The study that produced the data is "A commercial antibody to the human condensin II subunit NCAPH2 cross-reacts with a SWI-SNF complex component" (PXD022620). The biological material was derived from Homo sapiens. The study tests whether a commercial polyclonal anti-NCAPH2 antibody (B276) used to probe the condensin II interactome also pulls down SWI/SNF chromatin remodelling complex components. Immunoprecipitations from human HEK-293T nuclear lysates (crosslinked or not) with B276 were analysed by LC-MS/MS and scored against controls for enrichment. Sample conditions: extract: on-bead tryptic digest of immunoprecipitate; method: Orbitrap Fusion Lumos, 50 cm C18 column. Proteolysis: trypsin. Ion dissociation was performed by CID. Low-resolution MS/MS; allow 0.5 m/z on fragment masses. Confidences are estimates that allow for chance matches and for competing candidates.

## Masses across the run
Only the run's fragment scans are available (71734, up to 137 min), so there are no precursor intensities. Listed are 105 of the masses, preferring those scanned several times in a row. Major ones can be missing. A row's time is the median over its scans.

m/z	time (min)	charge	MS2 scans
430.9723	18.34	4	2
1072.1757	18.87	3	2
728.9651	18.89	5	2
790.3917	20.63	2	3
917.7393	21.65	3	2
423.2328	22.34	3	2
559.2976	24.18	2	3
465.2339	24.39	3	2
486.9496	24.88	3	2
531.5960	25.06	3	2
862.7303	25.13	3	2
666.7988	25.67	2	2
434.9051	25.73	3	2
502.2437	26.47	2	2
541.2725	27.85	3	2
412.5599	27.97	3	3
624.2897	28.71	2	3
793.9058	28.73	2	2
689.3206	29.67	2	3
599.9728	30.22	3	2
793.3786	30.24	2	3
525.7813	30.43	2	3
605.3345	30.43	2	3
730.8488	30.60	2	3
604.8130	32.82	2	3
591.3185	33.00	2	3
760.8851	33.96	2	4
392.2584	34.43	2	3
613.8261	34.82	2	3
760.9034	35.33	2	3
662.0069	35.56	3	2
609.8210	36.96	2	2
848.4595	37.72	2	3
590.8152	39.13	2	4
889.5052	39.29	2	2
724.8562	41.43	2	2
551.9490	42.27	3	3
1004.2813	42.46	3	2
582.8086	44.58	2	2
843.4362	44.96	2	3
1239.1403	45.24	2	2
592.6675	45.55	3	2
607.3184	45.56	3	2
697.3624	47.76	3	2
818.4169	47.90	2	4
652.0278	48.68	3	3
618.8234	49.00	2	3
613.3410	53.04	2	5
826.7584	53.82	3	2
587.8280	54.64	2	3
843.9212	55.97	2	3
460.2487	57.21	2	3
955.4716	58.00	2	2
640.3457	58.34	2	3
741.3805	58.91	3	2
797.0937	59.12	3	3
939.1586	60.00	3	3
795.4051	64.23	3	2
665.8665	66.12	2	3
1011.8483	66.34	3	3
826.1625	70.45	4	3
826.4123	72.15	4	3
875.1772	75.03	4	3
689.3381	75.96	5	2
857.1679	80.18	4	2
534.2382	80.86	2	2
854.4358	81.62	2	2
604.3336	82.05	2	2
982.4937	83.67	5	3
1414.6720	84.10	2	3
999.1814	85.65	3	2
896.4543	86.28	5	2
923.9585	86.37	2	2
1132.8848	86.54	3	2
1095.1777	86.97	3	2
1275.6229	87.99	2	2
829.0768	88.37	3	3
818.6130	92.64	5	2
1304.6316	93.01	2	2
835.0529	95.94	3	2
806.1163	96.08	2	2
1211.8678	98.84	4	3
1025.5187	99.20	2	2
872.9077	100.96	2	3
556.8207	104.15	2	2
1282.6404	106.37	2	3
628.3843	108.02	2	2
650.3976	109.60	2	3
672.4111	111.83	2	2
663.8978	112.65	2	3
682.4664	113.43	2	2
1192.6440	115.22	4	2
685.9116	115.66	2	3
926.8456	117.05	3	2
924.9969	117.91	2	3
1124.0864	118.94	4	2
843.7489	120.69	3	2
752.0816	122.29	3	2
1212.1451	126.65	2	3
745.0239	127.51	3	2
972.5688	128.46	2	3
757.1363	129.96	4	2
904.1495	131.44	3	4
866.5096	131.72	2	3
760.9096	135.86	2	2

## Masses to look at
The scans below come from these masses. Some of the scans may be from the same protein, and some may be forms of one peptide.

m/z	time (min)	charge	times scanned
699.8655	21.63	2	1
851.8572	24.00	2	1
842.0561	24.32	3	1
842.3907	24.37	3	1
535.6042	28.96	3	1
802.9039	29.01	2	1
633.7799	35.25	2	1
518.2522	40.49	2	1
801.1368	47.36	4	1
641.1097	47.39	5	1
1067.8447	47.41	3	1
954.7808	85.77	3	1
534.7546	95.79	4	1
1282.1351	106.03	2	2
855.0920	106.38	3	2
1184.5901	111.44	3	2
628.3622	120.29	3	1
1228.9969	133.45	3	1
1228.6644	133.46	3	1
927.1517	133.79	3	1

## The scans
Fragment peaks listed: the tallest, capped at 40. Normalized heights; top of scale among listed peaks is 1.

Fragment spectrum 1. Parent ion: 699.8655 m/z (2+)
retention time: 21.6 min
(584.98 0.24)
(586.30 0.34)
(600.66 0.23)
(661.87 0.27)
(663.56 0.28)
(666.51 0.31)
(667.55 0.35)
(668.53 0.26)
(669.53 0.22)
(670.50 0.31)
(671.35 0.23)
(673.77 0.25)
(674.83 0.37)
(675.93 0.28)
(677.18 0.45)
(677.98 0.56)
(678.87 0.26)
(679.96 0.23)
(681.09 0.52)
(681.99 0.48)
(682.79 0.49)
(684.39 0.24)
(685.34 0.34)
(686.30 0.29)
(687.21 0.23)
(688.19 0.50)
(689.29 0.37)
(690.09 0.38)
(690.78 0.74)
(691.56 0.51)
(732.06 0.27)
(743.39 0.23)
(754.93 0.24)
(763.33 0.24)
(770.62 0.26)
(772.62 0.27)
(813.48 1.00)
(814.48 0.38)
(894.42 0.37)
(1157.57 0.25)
Peak assignments: {"y(8)": 813.48, "y(11)": 1157.57, "b(5)": 586.30, "parent-H2O++": 690.78, "y(8) iso1": 814.48}
Sequences that fit: {"LQESQPGNAVIDK": 0.60, "other": 0.40}
Source protein: Splicing regulator SDE2 (SDE2, Q6IQ49), if the peptide is right

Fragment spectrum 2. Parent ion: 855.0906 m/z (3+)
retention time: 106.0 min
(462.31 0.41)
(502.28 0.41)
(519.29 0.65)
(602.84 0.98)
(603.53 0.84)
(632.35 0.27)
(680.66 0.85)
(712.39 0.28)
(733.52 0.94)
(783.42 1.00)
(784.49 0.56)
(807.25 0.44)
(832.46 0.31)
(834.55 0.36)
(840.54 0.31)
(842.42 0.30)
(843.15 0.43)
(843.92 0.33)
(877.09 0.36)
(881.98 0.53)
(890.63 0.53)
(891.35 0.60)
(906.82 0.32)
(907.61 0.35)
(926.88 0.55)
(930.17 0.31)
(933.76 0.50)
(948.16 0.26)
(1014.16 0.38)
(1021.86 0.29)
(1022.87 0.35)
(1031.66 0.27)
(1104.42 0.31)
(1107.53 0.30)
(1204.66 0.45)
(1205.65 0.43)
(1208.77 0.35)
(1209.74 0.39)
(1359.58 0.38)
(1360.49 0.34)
Peak assignments: {"y(4)": 462.31, "y(5)": 519.29, "y(6)": 632.35, "y(7)": 733.52, "y(8)": 832.46, "y(11)": 1107.53, "y(12)": 1204.66, "y(12)++": 602.84, "y(17)++": 842.42, "y(18)++": 891.35, "y(19)++": 926.88, "y(21)++": 1031.66, "b(5)": 502.28, "b(7)": 712.39, "b(8)": 783.42, "b(14)": 1359.58, "b(14)++": 680.66, "b(21)++": 1022.87, "b(21)-H2O++": 1014.16, "b(8) iso1": 784.49, "b(14) iso1": 1360.49}
Sequences that fit: {"APSVFPLAPCCGDTPSSTVTLGCLVK": 0.90}

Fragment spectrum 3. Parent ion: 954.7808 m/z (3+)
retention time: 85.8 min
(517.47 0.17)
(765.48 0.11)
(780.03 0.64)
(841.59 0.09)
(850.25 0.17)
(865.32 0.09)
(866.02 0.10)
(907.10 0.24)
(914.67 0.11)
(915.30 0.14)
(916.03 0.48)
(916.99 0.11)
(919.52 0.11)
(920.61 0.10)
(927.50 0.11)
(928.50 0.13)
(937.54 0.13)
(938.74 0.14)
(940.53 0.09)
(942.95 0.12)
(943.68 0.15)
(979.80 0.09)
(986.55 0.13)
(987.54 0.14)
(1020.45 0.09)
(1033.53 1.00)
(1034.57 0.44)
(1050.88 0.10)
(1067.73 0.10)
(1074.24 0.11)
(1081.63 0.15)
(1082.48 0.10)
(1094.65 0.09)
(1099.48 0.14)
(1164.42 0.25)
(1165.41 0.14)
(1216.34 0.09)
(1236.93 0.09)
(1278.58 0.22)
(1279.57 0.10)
Peak assignments: {"y(9)": 1067.73, "y(15)++": 907.10, "b(8)": 919.52, "b(11)": 1278.58, "b(9)-NH3": 1033.53, "b(9)-NH3 iso1": 1034.57, "b(11) iso1": 1279.57}
Sequences that fit: {"[-17.0265]-QNSDFLCQMDLLQEFYETTLEALK": 0.60, "other": 0.40}
Source protein: a variant or close relative of COP9 signalosome complex subunit 2 (COPS2, P61201), if the peptide is right

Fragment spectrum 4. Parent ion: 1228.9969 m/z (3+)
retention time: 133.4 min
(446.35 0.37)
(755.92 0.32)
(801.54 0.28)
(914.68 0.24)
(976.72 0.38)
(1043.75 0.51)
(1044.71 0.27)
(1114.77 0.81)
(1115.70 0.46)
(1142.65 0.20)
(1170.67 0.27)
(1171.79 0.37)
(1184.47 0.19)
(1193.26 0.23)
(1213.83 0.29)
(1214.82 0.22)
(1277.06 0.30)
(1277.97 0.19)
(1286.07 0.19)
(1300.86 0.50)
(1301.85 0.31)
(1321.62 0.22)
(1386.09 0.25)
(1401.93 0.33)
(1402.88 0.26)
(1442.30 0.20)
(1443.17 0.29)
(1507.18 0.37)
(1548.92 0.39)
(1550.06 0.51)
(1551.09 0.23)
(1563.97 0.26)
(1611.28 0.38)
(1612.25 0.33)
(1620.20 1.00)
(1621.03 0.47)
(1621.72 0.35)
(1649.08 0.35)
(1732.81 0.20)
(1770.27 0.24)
Peak assignments: {"y(4)": 446.35, "y(7)": 801.54, "y(8)": 914.68, "y(9)": 1043.75, "y(10)": 1114.77, "y(11)": 1213.83, "y(12)": 1300.86, "y(13)": 1401.93, "y(14)": 1548.92, "b(14)++": 755.92, "b(21)++": 1142.65, "b(22)++": 1193.26, "b(24)++": 1286.07, "b(26)++": 1386.09, "b(27)++": 1443.17, "b(28)++": 1507.18, "b(29)++": 1563.97, "b(31)++": 1649.08, "b(33)++": 1770.27, "b(22)-H2O++": 1184.47, "y(15) or b(30)++": 1620.20, "y(9) iso1": 1044.71, "y(10) iso1": 1115.70, "y(11) iso1": 1214.82, "y(12) iso1": 1301.85, "y(13) iso1": 1402.88}
Sequences that fit: {"LQESQPGN(deam)AVIDKETIDLLAFTSVAELELLGLEK": 0.30, "LQ(deam)ESQPGNAVIDKETIDLLAFTSVAELELLGLEK": 0.20, "LQESQ(deam)PGNAVIDKETIDLLAFTSVAELELLGLEK": 0.20, "LQESQPGNAVIDKETIDLLAFTSVAELELLGLEK at M+1": 0.05, "other": 0.25}
Source protein: Splicing regulator SDE2 (SDE2, Q6IQ49), if the peptide is right

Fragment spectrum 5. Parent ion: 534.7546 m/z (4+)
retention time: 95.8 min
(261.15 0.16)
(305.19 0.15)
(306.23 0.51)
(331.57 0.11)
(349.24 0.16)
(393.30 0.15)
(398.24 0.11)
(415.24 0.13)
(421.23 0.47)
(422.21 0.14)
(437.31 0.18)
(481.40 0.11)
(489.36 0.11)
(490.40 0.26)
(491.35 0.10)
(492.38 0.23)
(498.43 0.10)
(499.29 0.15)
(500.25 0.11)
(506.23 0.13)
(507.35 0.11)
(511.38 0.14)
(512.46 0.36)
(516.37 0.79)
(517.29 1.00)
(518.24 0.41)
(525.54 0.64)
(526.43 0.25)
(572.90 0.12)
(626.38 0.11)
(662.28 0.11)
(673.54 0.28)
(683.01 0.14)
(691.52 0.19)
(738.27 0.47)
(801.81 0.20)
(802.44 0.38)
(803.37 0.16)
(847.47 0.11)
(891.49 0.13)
Peak assignments: {"y(2)": 306.23, "y(3)": 421.23, "y(5)": 662.28, "y(11)++": 691.52, "b(3)": 398.24, "b(4)": 511.38, "b(5)": 626.38, "b(11)++": 673.54, "b(12)++": 738.27, "b(13)++": 801.81, "b(14)+++": 572.90, "y(3) iso1": 422.21}
Sequences that fit: {"HFILDECDKMLEQLDMR": 0.90}
Source protein: Spliceosome RNA helicase DDX39B (DDX39B, Q13838)

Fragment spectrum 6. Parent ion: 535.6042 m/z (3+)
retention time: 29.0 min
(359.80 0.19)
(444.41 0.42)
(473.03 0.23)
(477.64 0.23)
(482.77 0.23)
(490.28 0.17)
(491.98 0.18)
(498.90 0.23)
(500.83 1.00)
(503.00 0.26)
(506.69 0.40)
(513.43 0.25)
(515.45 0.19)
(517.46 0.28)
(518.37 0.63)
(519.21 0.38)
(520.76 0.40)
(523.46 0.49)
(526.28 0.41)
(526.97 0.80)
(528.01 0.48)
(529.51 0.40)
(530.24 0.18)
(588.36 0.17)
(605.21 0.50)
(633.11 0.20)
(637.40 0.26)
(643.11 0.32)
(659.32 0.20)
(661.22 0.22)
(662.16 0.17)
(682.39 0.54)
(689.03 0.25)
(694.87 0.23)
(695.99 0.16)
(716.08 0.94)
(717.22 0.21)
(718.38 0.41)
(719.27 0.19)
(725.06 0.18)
Peak assignments: {"y(4)": 518.37, "y(5)": 605.21, "y(6)": 718.38, "y(6)++": 359.80, "y(8)++": 473.03, "b(6)": 661.22, "b(8)++": 444.41, "b(9)++": 500.83, "y(6) iso1": 719.27}
Sequences that fit: {"DKECGQLLISENQK": 0.90}
Source protein: PHD finger protein 6 (PHF6, Q8IWS0)

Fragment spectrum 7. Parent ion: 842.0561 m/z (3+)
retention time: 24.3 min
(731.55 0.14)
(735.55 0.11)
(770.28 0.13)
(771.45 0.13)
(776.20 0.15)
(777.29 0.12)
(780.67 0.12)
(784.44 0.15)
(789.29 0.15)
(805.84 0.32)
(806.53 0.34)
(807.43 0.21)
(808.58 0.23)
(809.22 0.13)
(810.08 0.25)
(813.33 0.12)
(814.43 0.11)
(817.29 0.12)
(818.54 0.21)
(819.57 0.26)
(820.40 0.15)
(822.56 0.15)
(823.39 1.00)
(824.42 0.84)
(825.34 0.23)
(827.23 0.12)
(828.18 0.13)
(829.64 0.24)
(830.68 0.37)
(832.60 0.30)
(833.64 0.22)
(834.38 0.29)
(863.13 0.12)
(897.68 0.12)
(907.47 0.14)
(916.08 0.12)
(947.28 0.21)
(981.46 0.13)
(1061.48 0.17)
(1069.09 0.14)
Peak assignments: {"y(7)": 834.38, "y(9)": 1061.48, "b(14)++": 789.29}
Sequences that fit: {"NKKENEDENSSSTNLCVEDLQK": 0.90}
Source protein: Lymphoid-specific helicase (HELLS, Q9NRZ9)

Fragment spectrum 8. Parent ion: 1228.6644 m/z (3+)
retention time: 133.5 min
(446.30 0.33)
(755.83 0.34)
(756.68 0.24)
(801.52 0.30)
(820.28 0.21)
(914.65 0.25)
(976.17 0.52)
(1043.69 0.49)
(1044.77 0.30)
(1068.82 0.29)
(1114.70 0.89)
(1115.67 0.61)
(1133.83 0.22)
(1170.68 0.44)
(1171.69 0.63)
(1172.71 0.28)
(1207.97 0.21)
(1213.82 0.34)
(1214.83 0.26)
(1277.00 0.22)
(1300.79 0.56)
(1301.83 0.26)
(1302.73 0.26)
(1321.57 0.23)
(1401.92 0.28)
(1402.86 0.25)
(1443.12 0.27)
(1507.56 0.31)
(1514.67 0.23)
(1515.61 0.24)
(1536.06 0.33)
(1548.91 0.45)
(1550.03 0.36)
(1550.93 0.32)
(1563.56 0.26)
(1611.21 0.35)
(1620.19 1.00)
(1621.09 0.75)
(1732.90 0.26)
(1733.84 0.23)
Peak assignments: {"y(4)": 446.30, "y(7)": 801.52, "y(8)": 914.65, "y(9)": 1043.69, "y(10)": 1114.70, "y(11)": 1213.82, "y(12)": 1300.79, "y(13)": 1401.92, "y(14)": 1548.91, "y(16)": 1732.90, "b(14)++": 755.83, "b(20)++": 1068.82, "b(25)++": 1321.57, "b(29)++": 1563.56, "b(30)++": 1620.19, "y(22)-H2O++": 1207.97, "b(24)-H2O++": 1277.00, "y(9) iso1": 1044.77, "y(10) iso1": 1115.67, "y(11) iso1": 1214.83, "y(12) iso1": 1301.83, "y(13) iso1": 1402.86, "y(16) iso1": 1733.84}
Sequences that fit: {"LQESQPGNAVIDKETIDLLAFTSVAELELLGLEK": 0.90}
Source protein: Splicing regulator SDE2 (SDE2, Q6IQ49)

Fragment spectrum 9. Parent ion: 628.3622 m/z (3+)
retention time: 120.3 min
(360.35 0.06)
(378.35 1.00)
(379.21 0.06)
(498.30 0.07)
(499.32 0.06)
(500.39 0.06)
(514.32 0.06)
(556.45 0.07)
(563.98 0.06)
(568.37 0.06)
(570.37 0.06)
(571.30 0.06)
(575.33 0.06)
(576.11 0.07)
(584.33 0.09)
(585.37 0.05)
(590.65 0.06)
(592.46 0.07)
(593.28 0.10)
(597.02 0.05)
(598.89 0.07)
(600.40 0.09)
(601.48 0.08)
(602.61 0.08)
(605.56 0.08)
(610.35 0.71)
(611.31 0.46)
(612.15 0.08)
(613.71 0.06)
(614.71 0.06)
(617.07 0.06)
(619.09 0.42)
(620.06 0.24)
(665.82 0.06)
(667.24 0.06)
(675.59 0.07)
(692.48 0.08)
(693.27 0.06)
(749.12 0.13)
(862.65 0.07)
Peak assignments: none made
Sequences that fit: unknown

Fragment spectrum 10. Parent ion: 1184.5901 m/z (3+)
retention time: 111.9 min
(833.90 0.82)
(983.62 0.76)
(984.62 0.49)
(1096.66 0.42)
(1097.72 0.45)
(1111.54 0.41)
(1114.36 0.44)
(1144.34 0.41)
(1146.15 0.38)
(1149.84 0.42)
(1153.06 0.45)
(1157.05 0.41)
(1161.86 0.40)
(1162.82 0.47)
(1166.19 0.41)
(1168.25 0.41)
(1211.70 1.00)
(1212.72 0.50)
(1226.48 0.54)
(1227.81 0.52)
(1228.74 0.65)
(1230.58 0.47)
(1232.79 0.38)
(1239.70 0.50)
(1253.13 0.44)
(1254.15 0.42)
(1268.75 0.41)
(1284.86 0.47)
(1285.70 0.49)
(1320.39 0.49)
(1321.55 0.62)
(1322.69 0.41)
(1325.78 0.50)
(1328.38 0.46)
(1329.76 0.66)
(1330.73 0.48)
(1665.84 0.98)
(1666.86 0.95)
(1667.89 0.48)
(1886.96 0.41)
Peak assignments: {"y(8)": 983.62, "y(9)": 1096.66, "y(10)": 1211.70, "y(14)": 1665.84, "y(19)++": 1111.54, "b(11)": 1329.76, "b(19)++": 1114.36, "b(22)++": 1284.86, "b(23)++": 1328.38, "y(8) iso1": 984.62, "y(10) iso1": 1212.72, "b(11) iso1": 1330.73, "y(14) iso1": 1666.86}
Sequences that fit: {"ILNDVQDRFEVNISELPDEIDISSYIEQTR at M+1": 0.15, "ILNDVQDRFEVNISELPDEIDISSYIEQ(deam)TR": 0.15, "ILNDVQDRFEVN(deam)ISELPDEIDISSYIEQTR": 0.15, "ILNDVQDR(cit)FEVNISELPDEIDISSYIEQTR": 0.15, "other": 0.40}
Source protein: Spliceosome RNA helicase DDX39B (DDX39B, Q13838), if the peptide is right

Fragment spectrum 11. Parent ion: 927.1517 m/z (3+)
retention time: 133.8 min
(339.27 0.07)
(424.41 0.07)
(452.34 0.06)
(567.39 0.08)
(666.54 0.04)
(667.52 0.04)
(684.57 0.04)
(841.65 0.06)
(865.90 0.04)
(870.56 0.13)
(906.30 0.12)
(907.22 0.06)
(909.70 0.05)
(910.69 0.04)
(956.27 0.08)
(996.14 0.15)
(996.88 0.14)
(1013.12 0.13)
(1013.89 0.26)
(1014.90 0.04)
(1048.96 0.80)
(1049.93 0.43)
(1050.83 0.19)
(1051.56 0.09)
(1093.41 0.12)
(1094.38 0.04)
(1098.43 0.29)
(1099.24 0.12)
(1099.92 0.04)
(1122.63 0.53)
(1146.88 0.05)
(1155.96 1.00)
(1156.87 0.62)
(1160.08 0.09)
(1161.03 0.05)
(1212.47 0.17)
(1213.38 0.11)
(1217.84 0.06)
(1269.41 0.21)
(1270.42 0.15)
Peak assignments: {"y(15)++": 841.65, "y(16)++": 906.30, "y(18)++": 1013.12, "y(19)++": 1048.96, "y(21)++": 1155.96, "y(22)++": 1212.47, "b(8)": 870.56, "b(10)": 1098.43, "y(11) or y(23)++": 1269.41}
Sequences that fit: {"ELNIDVADVESLLVQCILDNTIHGR": 0.90}
Source protein: COP9 signalosome complex subunit 2 (COPS2, P61201)

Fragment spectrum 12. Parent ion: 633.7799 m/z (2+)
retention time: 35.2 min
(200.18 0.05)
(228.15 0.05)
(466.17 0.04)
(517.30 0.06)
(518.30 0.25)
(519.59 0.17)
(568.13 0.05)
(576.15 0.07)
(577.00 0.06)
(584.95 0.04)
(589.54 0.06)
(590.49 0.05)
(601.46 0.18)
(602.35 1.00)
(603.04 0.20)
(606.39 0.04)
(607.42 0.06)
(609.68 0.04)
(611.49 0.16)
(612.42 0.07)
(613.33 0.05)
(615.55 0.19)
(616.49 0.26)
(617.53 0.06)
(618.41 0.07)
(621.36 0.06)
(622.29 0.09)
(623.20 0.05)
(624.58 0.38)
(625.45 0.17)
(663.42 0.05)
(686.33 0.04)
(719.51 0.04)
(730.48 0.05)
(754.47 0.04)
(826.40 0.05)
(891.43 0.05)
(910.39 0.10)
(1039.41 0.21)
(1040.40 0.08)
Peak assignments: {"y(4)": 466.17, "y(8)": 910.39, "y(9)": 1039.41, "b(2)": 228.15, "y(6)-NH3": 663.42, "a(2)": 200.18, "parent-H2O++": 624.58, "y(9) iso1": 1040.40}
Sequences that fit: {"NLEDDTLSECK": 0.90}
Source protein: Zinc finger protein 638 (ZNF638, Q14966)

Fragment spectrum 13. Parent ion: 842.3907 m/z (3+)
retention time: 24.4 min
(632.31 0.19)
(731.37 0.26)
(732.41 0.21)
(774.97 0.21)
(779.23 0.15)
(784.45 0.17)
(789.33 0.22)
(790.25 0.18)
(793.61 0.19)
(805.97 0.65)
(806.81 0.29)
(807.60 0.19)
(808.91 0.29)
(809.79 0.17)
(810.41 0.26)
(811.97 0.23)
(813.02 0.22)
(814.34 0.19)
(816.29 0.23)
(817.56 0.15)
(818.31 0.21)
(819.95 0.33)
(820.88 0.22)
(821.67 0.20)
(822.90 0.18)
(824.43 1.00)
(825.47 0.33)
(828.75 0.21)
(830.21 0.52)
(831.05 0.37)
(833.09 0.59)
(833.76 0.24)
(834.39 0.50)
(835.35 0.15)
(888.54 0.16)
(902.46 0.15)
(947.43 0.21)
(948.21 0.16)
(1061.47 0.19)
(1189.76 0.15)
Peak assignments: {"y(5)": 632.31, "y(6)": 731.37, "y(7)": 834.39, "y(8)": 947.43, "y(9)": 1061.47, "y(15)++": 833.76, "b(14)++": 789.33, "b(21)++": 1189.76, "b(21)+++": 793.61, "y(7)-H2O": 816.29, "b(16)-H2O++": 888.54, "y(7) iso1": 835.35}
Sequences that fit: {"NKKENEDENSSSTNLCVEDLQK at M+1": 0.90}
Source protein: Lymphoid-specific helicase (HELLS, Q9NRZ9)

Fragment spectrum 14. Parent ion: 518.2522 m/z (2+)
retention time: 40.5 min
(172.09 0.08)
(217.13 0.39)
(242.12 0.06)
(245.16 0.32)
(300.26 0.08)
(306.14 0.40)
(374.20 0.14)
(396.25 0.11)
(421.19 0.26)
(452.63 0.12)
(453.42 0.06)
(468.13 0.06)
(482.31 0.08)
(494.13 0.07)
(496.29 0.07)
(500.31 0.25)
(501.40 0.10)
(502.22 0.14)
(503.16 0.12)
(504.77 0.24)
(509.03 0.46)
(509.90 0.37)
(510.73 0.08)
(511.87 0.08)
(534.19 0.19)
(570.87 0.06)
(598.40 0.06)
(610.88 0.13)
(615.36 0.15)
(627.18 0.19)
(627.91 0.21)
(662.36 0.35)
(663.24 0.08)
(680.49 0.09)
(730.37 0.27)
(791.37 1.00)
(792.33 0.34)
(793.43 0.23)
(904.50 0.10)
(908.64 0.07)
Against scan 5, the neutral mass is about 1100.50 Da lighter. Recurring here: scan 5's y(2), y(3) and y(5).
Peak assignments: {"y(2)": 306.14, "y(3)": 421.19, "y(4)": 534.19, "y(5)": 662.36, "y(6)": 791.37, "y(6)++": 396.25, "y(7)": 904.50, "b(2)": 245.16, "b(3)": 374.20, "b(4)": 502.22, "b(5)": 615.36, "b(6)": 730.37, "b(5)-NH3": 598.40, "a(2)": 217.13, "parent-H2O++": 509.03, "y(5) iso1": 663.24, "y(6) iso1": 792.33}
Sequences that fit: {"MLEQLDMR": 0.99}
Source protein: Spliceosome RNA helicase DDX39B (DDX39B, Q13838) (or a close relative)

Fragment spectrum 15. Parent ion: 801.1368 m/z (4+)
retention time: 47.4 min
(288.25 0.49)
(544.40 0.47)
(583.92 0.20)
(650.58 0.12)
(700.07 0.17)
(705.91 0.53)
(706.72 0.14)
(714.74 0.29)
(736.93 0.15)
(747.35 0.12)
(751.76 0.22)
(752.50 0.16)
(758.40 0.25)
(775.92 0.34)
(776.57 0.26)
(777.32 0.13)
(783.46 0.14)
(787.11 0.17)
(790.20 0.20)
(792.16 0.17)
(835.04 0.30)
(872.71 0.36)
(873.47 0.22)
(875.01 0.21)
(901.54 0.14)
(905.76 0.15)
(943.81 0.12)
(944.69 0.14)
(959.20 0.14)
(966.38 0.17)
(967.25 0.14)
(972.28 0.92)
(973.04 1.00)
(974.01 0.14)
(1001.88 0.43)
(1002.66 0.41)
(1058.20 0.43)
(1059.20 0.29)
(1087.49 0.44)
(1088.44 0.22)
Peak assignments: {"y(2)": 288.25, "y(10)": 1087.49, "y(10)++": 544.40, "y(12)++": 650.58, "y(16)++": 875.01, "y(16)+++": 583.92, "y(22)+++": 835.04, "y(23)+++": 872.71, "y(24)+++": 905.76, "y(26)+++": 973.04, "y(27)+++": 1001.88, "b(19)++": 1058.20, "b(19)+++": 705.91, "b(25)+++": 901.54, "b(27)+++": 972.28, "b(14)-H2O++": 787.11, "y(19)+++ or y(13)++": 714.74, "y(25)+++ or b(17)-NH3++": 943.81, "y(10) iso1": 1088.44}
Sequences that fit: {"TPSSDVLVFDYTKHPSKPDPSGECNPDLR": 0.90}
Source protein: Histone-binding protein RBBP4 (RBBP4, Q09028)

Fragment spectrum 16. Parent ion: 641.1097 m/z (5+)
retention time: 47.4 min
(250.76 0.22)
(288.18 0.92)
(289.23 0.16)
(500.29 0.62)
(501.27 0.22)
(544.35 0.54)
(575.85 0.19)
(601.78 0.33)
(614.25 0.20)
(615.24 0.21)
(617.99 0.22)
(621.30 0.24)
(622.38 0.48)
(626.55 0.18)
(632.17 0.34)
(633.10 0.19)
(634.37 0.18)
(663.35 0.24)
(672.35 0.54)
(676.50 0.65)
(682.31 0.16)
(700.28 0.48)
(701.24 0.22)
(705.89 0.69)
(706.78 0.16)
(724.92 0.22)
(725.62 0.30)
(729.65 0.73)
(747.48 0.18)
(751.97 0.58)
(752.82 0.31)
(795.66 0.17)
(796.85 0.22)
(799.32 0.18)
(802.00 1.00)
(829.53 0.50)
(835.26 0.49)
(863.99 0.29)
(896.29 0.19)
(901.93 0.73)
The same neutral mass as scan 15, in a different charge state and at about the same time. Recurring here: that scan's b(19)+++, y(2) and y(10)++.
Peak assignments: {"y(2)": 288.18, "y(4)": 500.29, "y(4)++": 250.76, "y(5)": 614.25, "y(10)++": 544.35, "y(11)++": 601.78, "y(17)+++": 626.55, "y(21)+++": 802.00, "b(7)": 700.28, "b(8)": 799.32, "b(19)+++": 705.89, "b(7)-H2O": 682.31, "y(4) iso1": 501.27, "b(7) iso1": 701.24}
Sequences that fit: {"TPSSDVLVFDYTKHPSKPDPSGECNPDLR": 0.90}
Source protein: Histone-binding protein RBBP4 (RBBP4, Q09028)

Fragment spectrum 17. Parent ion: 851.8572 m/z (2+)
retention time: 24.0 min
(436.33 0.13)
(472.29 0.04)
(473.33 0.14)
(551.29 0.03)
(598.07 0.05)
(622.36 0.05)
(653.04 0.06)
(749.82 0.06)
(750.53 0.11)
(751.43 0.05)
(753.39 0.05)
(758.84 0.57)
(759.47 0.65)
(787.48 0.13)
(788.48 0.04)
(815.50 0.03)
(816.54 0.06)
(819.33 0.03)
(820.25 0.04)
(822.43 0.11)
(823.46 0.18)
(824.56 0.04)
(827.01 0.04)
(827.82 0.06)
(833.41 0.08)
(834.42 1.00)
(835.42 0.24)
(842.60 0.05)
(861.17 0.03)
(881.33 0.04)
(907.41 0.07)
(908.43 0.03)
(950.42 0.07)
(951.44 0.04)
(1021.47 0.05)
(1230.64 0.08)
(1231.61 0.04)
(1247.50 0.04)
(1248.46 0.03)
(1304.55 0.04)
Peak assignments: {"y(5)": 551.29, "y(6)": 622.36, "y(7)": 751.43, "y(8)": 822.43, "y(9)": 950.42, "y(10)": 1021.47, "y(13)": 1304.55, "y(13)++": 653.04, "y(15)++": 758.84, "y(16)++": 816.54, "b(8)": 753.39, "b(9)": 881.33, "y(12)-NH3": 1230.64, "y(9) iso1": 951.44, "y(12)-NH3 iso1": 1231.61}
Sequences that fit: {"ADPDGPEAQAEACSGER": 0.90}
Source protein: H/ACA ribonucleoprotein complex subunit 2 (NHP2, Q9NX24)

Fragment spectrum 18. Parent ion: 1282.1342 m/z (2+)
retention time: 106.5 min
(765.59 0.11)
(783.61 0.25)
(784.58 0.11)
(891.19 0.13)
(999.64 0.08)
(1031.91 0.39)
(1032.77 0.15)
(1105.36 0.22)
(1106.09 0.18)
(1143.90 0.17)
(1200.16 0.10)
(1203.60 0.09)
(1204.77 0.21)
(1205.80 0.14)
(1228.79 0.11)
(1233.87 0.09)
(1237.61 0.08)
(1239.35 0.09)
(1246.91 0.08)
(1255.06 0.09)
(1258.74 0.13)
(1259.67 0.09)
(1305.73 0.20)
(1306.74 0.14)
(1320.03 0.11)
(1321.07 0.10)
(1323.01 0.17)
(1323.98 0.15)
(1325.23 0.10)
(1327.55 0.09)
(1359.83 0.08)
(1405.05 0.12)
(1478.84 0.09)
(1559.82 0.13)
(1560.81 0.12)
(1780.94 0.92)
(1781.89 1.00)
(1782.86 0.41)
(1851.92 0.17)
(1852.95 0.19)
Same neutral mass as scan 2, in a different charge state and at about the same time. Shared peaks include that scan's b(8), b(14), y(12), y(18)++ and y(21)++.
Peak assignments: {"y(12)": 1204.77, "y(13)": 1305.73, "y(18)": 1780.94, "y(18)++": 891.19, "y(19)": 1851.92, "y(21)++": 1031.91, "y(22)++": 1105.36, "y(25)++": 1246.91, "b(8)": 783.61, "b(13)": 1258.74, "b(14)": 1359.83, "b(8)-H2O": 765.59, "b(8) iso1": 784.58, "y(12) iso1": 1205.80, "b(13) iso1": 1259.67, "y(13) iso1": 1306.74, "y(18) iso1": 1781.89, "y(19) iso1": 1852.95}
Sequences that fit: {"APSVFPLAPCCGDTPSSTVTLGCLVK": 0.90}

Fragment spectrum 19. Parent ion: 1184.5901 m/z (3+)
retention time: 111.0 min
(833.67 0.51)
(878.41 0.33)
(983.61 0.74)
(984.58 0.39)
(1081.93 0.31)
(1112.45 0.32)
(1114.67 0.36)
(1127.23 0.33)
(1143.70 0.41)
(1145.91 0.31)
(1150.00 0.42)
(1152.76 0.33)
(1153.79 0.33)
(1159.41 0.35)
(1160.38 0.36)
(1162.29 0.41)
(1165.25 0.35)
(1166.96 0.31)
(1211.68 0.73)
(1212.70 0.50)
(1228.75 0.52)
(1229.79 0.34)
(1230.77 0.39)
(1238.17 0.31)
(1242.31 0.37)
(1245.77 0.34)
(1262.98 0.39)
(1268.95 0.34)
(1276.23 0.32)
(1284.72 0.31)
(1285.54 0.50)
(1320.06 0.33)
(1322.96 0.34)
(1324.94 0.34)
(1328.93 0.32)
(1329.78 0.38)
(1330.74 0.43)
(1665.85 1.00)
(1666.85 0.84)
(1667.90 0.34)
Peak assignments: {"y(8)": 983.61, "y(10)": 1211.68, "y(14)": 1665.85, "y(19)++": 1112.45, "b(10)": 1230.77, "b(11)": 1329.78, "b(19)++": 1114.67, "b(21)++": 1228.75, "b(22)++": 1285.54, "b(23)++": 1328.93, "y(8) iso1": 984.58, "y(10) iso1": 1212.70, "y(14) iso1": 1666.85}
Sequences that fit: {"ILNDVQDRFEVN(deam)ISELPDEIDISSYIEQTR": 0.35, "ILN(deam)DVQDRFEVNISELPDEIDISSYIEQTR": 0.15, "ILNDVQDR(cit)FEVNISELPDEIDISSYIEQTR": 0.10, "ILNDVQDRFEVNISELPDEIDISSYIEQTR at M+1": 0.10, "other": 0.30}
Source protein: Spliceosome RNA helicase DDX39B (DDX39B, Q13838), if the peptide is right

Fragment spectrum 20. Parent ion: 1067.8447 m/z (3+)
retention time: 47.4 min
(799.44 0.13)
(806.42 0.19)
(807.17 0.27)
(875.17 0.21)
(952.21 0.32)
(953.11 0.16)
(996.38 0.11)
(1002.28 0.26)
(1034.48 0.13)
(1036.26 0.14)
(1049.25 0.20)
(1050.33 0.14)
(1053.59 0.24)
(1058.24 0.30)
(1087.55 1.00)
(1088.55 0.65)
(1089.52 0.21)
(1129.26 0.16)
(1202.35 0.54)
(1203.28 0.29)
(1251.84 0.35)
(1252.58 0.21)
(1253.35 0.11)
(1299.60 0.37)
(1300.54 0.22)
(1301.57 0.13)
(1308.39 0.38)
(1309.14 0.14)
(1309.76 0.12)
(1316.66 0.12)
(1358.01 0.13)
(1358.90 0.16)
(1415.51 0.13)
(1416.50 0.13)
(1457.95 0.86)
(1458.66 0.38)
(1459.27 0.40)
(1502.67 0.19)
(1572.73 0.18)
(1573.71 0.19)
Same neutral mass as scan 15, in a different charge state and at about the same time. Recurring here: that scan's b(19)++, y(10) and y(16)++.
Peak assignments: {"y(10)": 1087.55, "y(12)": 1299.60, "y(15)++": 806.42, "y(16)++": 875.17, "y(22)++": 1251.84, "y(23)++": 1308.39, "y(24)++": 1358.01, "y(25)++": 1415.51, "y(26)++": 1458.66, "y(27)++": 1502.67, "y(28)+++": 1034.48, "b(8)": 799.44, "b(17)++": 952.21, "b(19)++": 1058.24, "b(27)++": 1457.95, "b(14)-H2O": 1572.73, "b(19)-H2O++": 1049.25, "y(21)++ or y(11)": 1202.35, "y(10) iso1": 1088.55, "y(12) iso1": 1300.54}
Sequences that fit: {"TPSSDVLVFDYTKHPSKPDPSGECNPDLR": 0.90}
Source protein: Histone-binding protein RBBP4 (RBBP4, Q09028)

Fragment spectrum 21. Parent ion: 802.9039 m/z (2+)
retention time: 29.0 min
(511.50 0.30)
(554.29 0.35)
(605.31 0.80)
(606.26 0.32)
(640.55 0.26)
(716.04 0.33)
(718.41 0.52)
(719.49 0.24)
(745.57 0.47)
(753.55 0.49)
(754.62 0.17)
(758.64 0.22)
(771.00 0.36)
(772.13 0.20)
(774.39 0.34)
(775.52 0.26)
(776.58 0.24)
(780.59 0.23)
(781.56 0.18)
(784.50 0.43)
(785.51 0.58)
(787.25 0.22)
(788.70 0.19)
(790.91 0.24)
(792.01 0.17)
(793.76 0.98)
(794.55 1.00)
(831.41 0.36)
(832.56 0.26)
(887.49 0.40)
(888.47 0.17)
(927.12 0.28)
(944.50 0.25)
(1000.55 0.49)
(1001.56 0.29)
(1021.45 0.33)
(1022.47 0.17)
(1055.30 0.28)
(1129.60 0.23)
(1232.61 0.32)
Peak assignments: {"y(5)": 605.31, "y(6)": 718.41, "y(7)": 831.41, "y(8)": 944.50, "y(10)": 1129.60, "y(11)": 1232.61, "y(13)++": 745.57, "b(7)": 774.39, "b(8)": 887.49, "b(9)": 1000.55, "parent-H2O++": 793.76, "y(5) iso1": 606.26, "y(6) iso1": 719.49, "b(8) iso1": 888.47, "b(9) iso1": 1001.56}
Sequences that fit: {"DKECGQLLISENQK": 0.90}
Source protein: PHD finger protein 6 (PHF6, Q8IWS0)

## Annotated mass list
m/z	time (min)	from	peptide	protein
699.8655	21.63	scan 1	LQESQPGNAVIDK (uncertain)	SDE2, if the peptide is right
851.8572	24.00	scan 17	ADPDGPEAQAEACSGER	NHP2
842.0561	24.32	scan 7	NKKENEDENSSSTNLCVEDLQK	HELLS
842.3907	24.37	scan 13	NKKENEDENSSSTNLCVEDLQK at M+1	HELLS
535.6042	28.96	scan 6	DKECGQLLISENQK	PHF6
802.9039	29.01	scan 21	DKECGQLLISENQK	PHF6
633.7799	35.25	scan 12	NLEDDTLSECK	ZNF638
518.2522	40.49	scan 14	MLEQLDMR	DDX39B (or a close relative)
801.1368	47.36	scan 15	TPSSDVLVFDYTKHPSKPDPSGECNPDLR	RBBP4
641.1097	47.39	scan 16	TPSSDVLVFDYTKHPSKPDPSGECNPDLR	RBBP4
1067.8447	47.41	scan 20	TPSSDVLVFDYTKHPSKPDPSGECNPDLR	RBBP4
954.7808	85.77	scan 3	[-17.0265]-QNSDFLCQMDLLQEFYETTLEALK (uncertain)	a variant or close relative of COPS2, if the peptide is right
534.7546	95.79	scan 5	HFILDECDKMLEQLDMR	DDX39B
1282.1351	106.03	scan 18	APSVFPLAPCCGDTPSSTVTLGCLVK	-
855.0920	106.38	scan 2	APSVFPLAPCCGDTPSSTVTLGCLVK	-
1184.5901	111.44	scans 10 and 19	ILNDVQDRFEVN(deam)ISELPDEIDISSYIEQTR (only a guess)	DDX39B, if the peptide is right
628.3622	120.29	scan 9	unknown	-
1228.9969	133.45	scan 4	LQESQPGN(deam)AVIDKETIDLLAFTSVAELELLGLEK (only a guess)	SDE2, if the peptide is right
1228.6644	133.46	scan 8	LQESQPGNAVIDKETIDLLAFTSVAELELLGLEK	SDE2
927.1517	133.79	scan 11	ELNIDVADVESLLVQCILDNTIHGR	COPS2

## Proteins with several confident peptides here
- Scans 5 and 14: 2 peptides of Spliceosome RNA helicase DDX39B (DDX39B, Q13838). These scans cover residues 192-208 of its 428 residues. 1 of the peptides could also come from a close relative. Scans 10 and 19 may belong here too.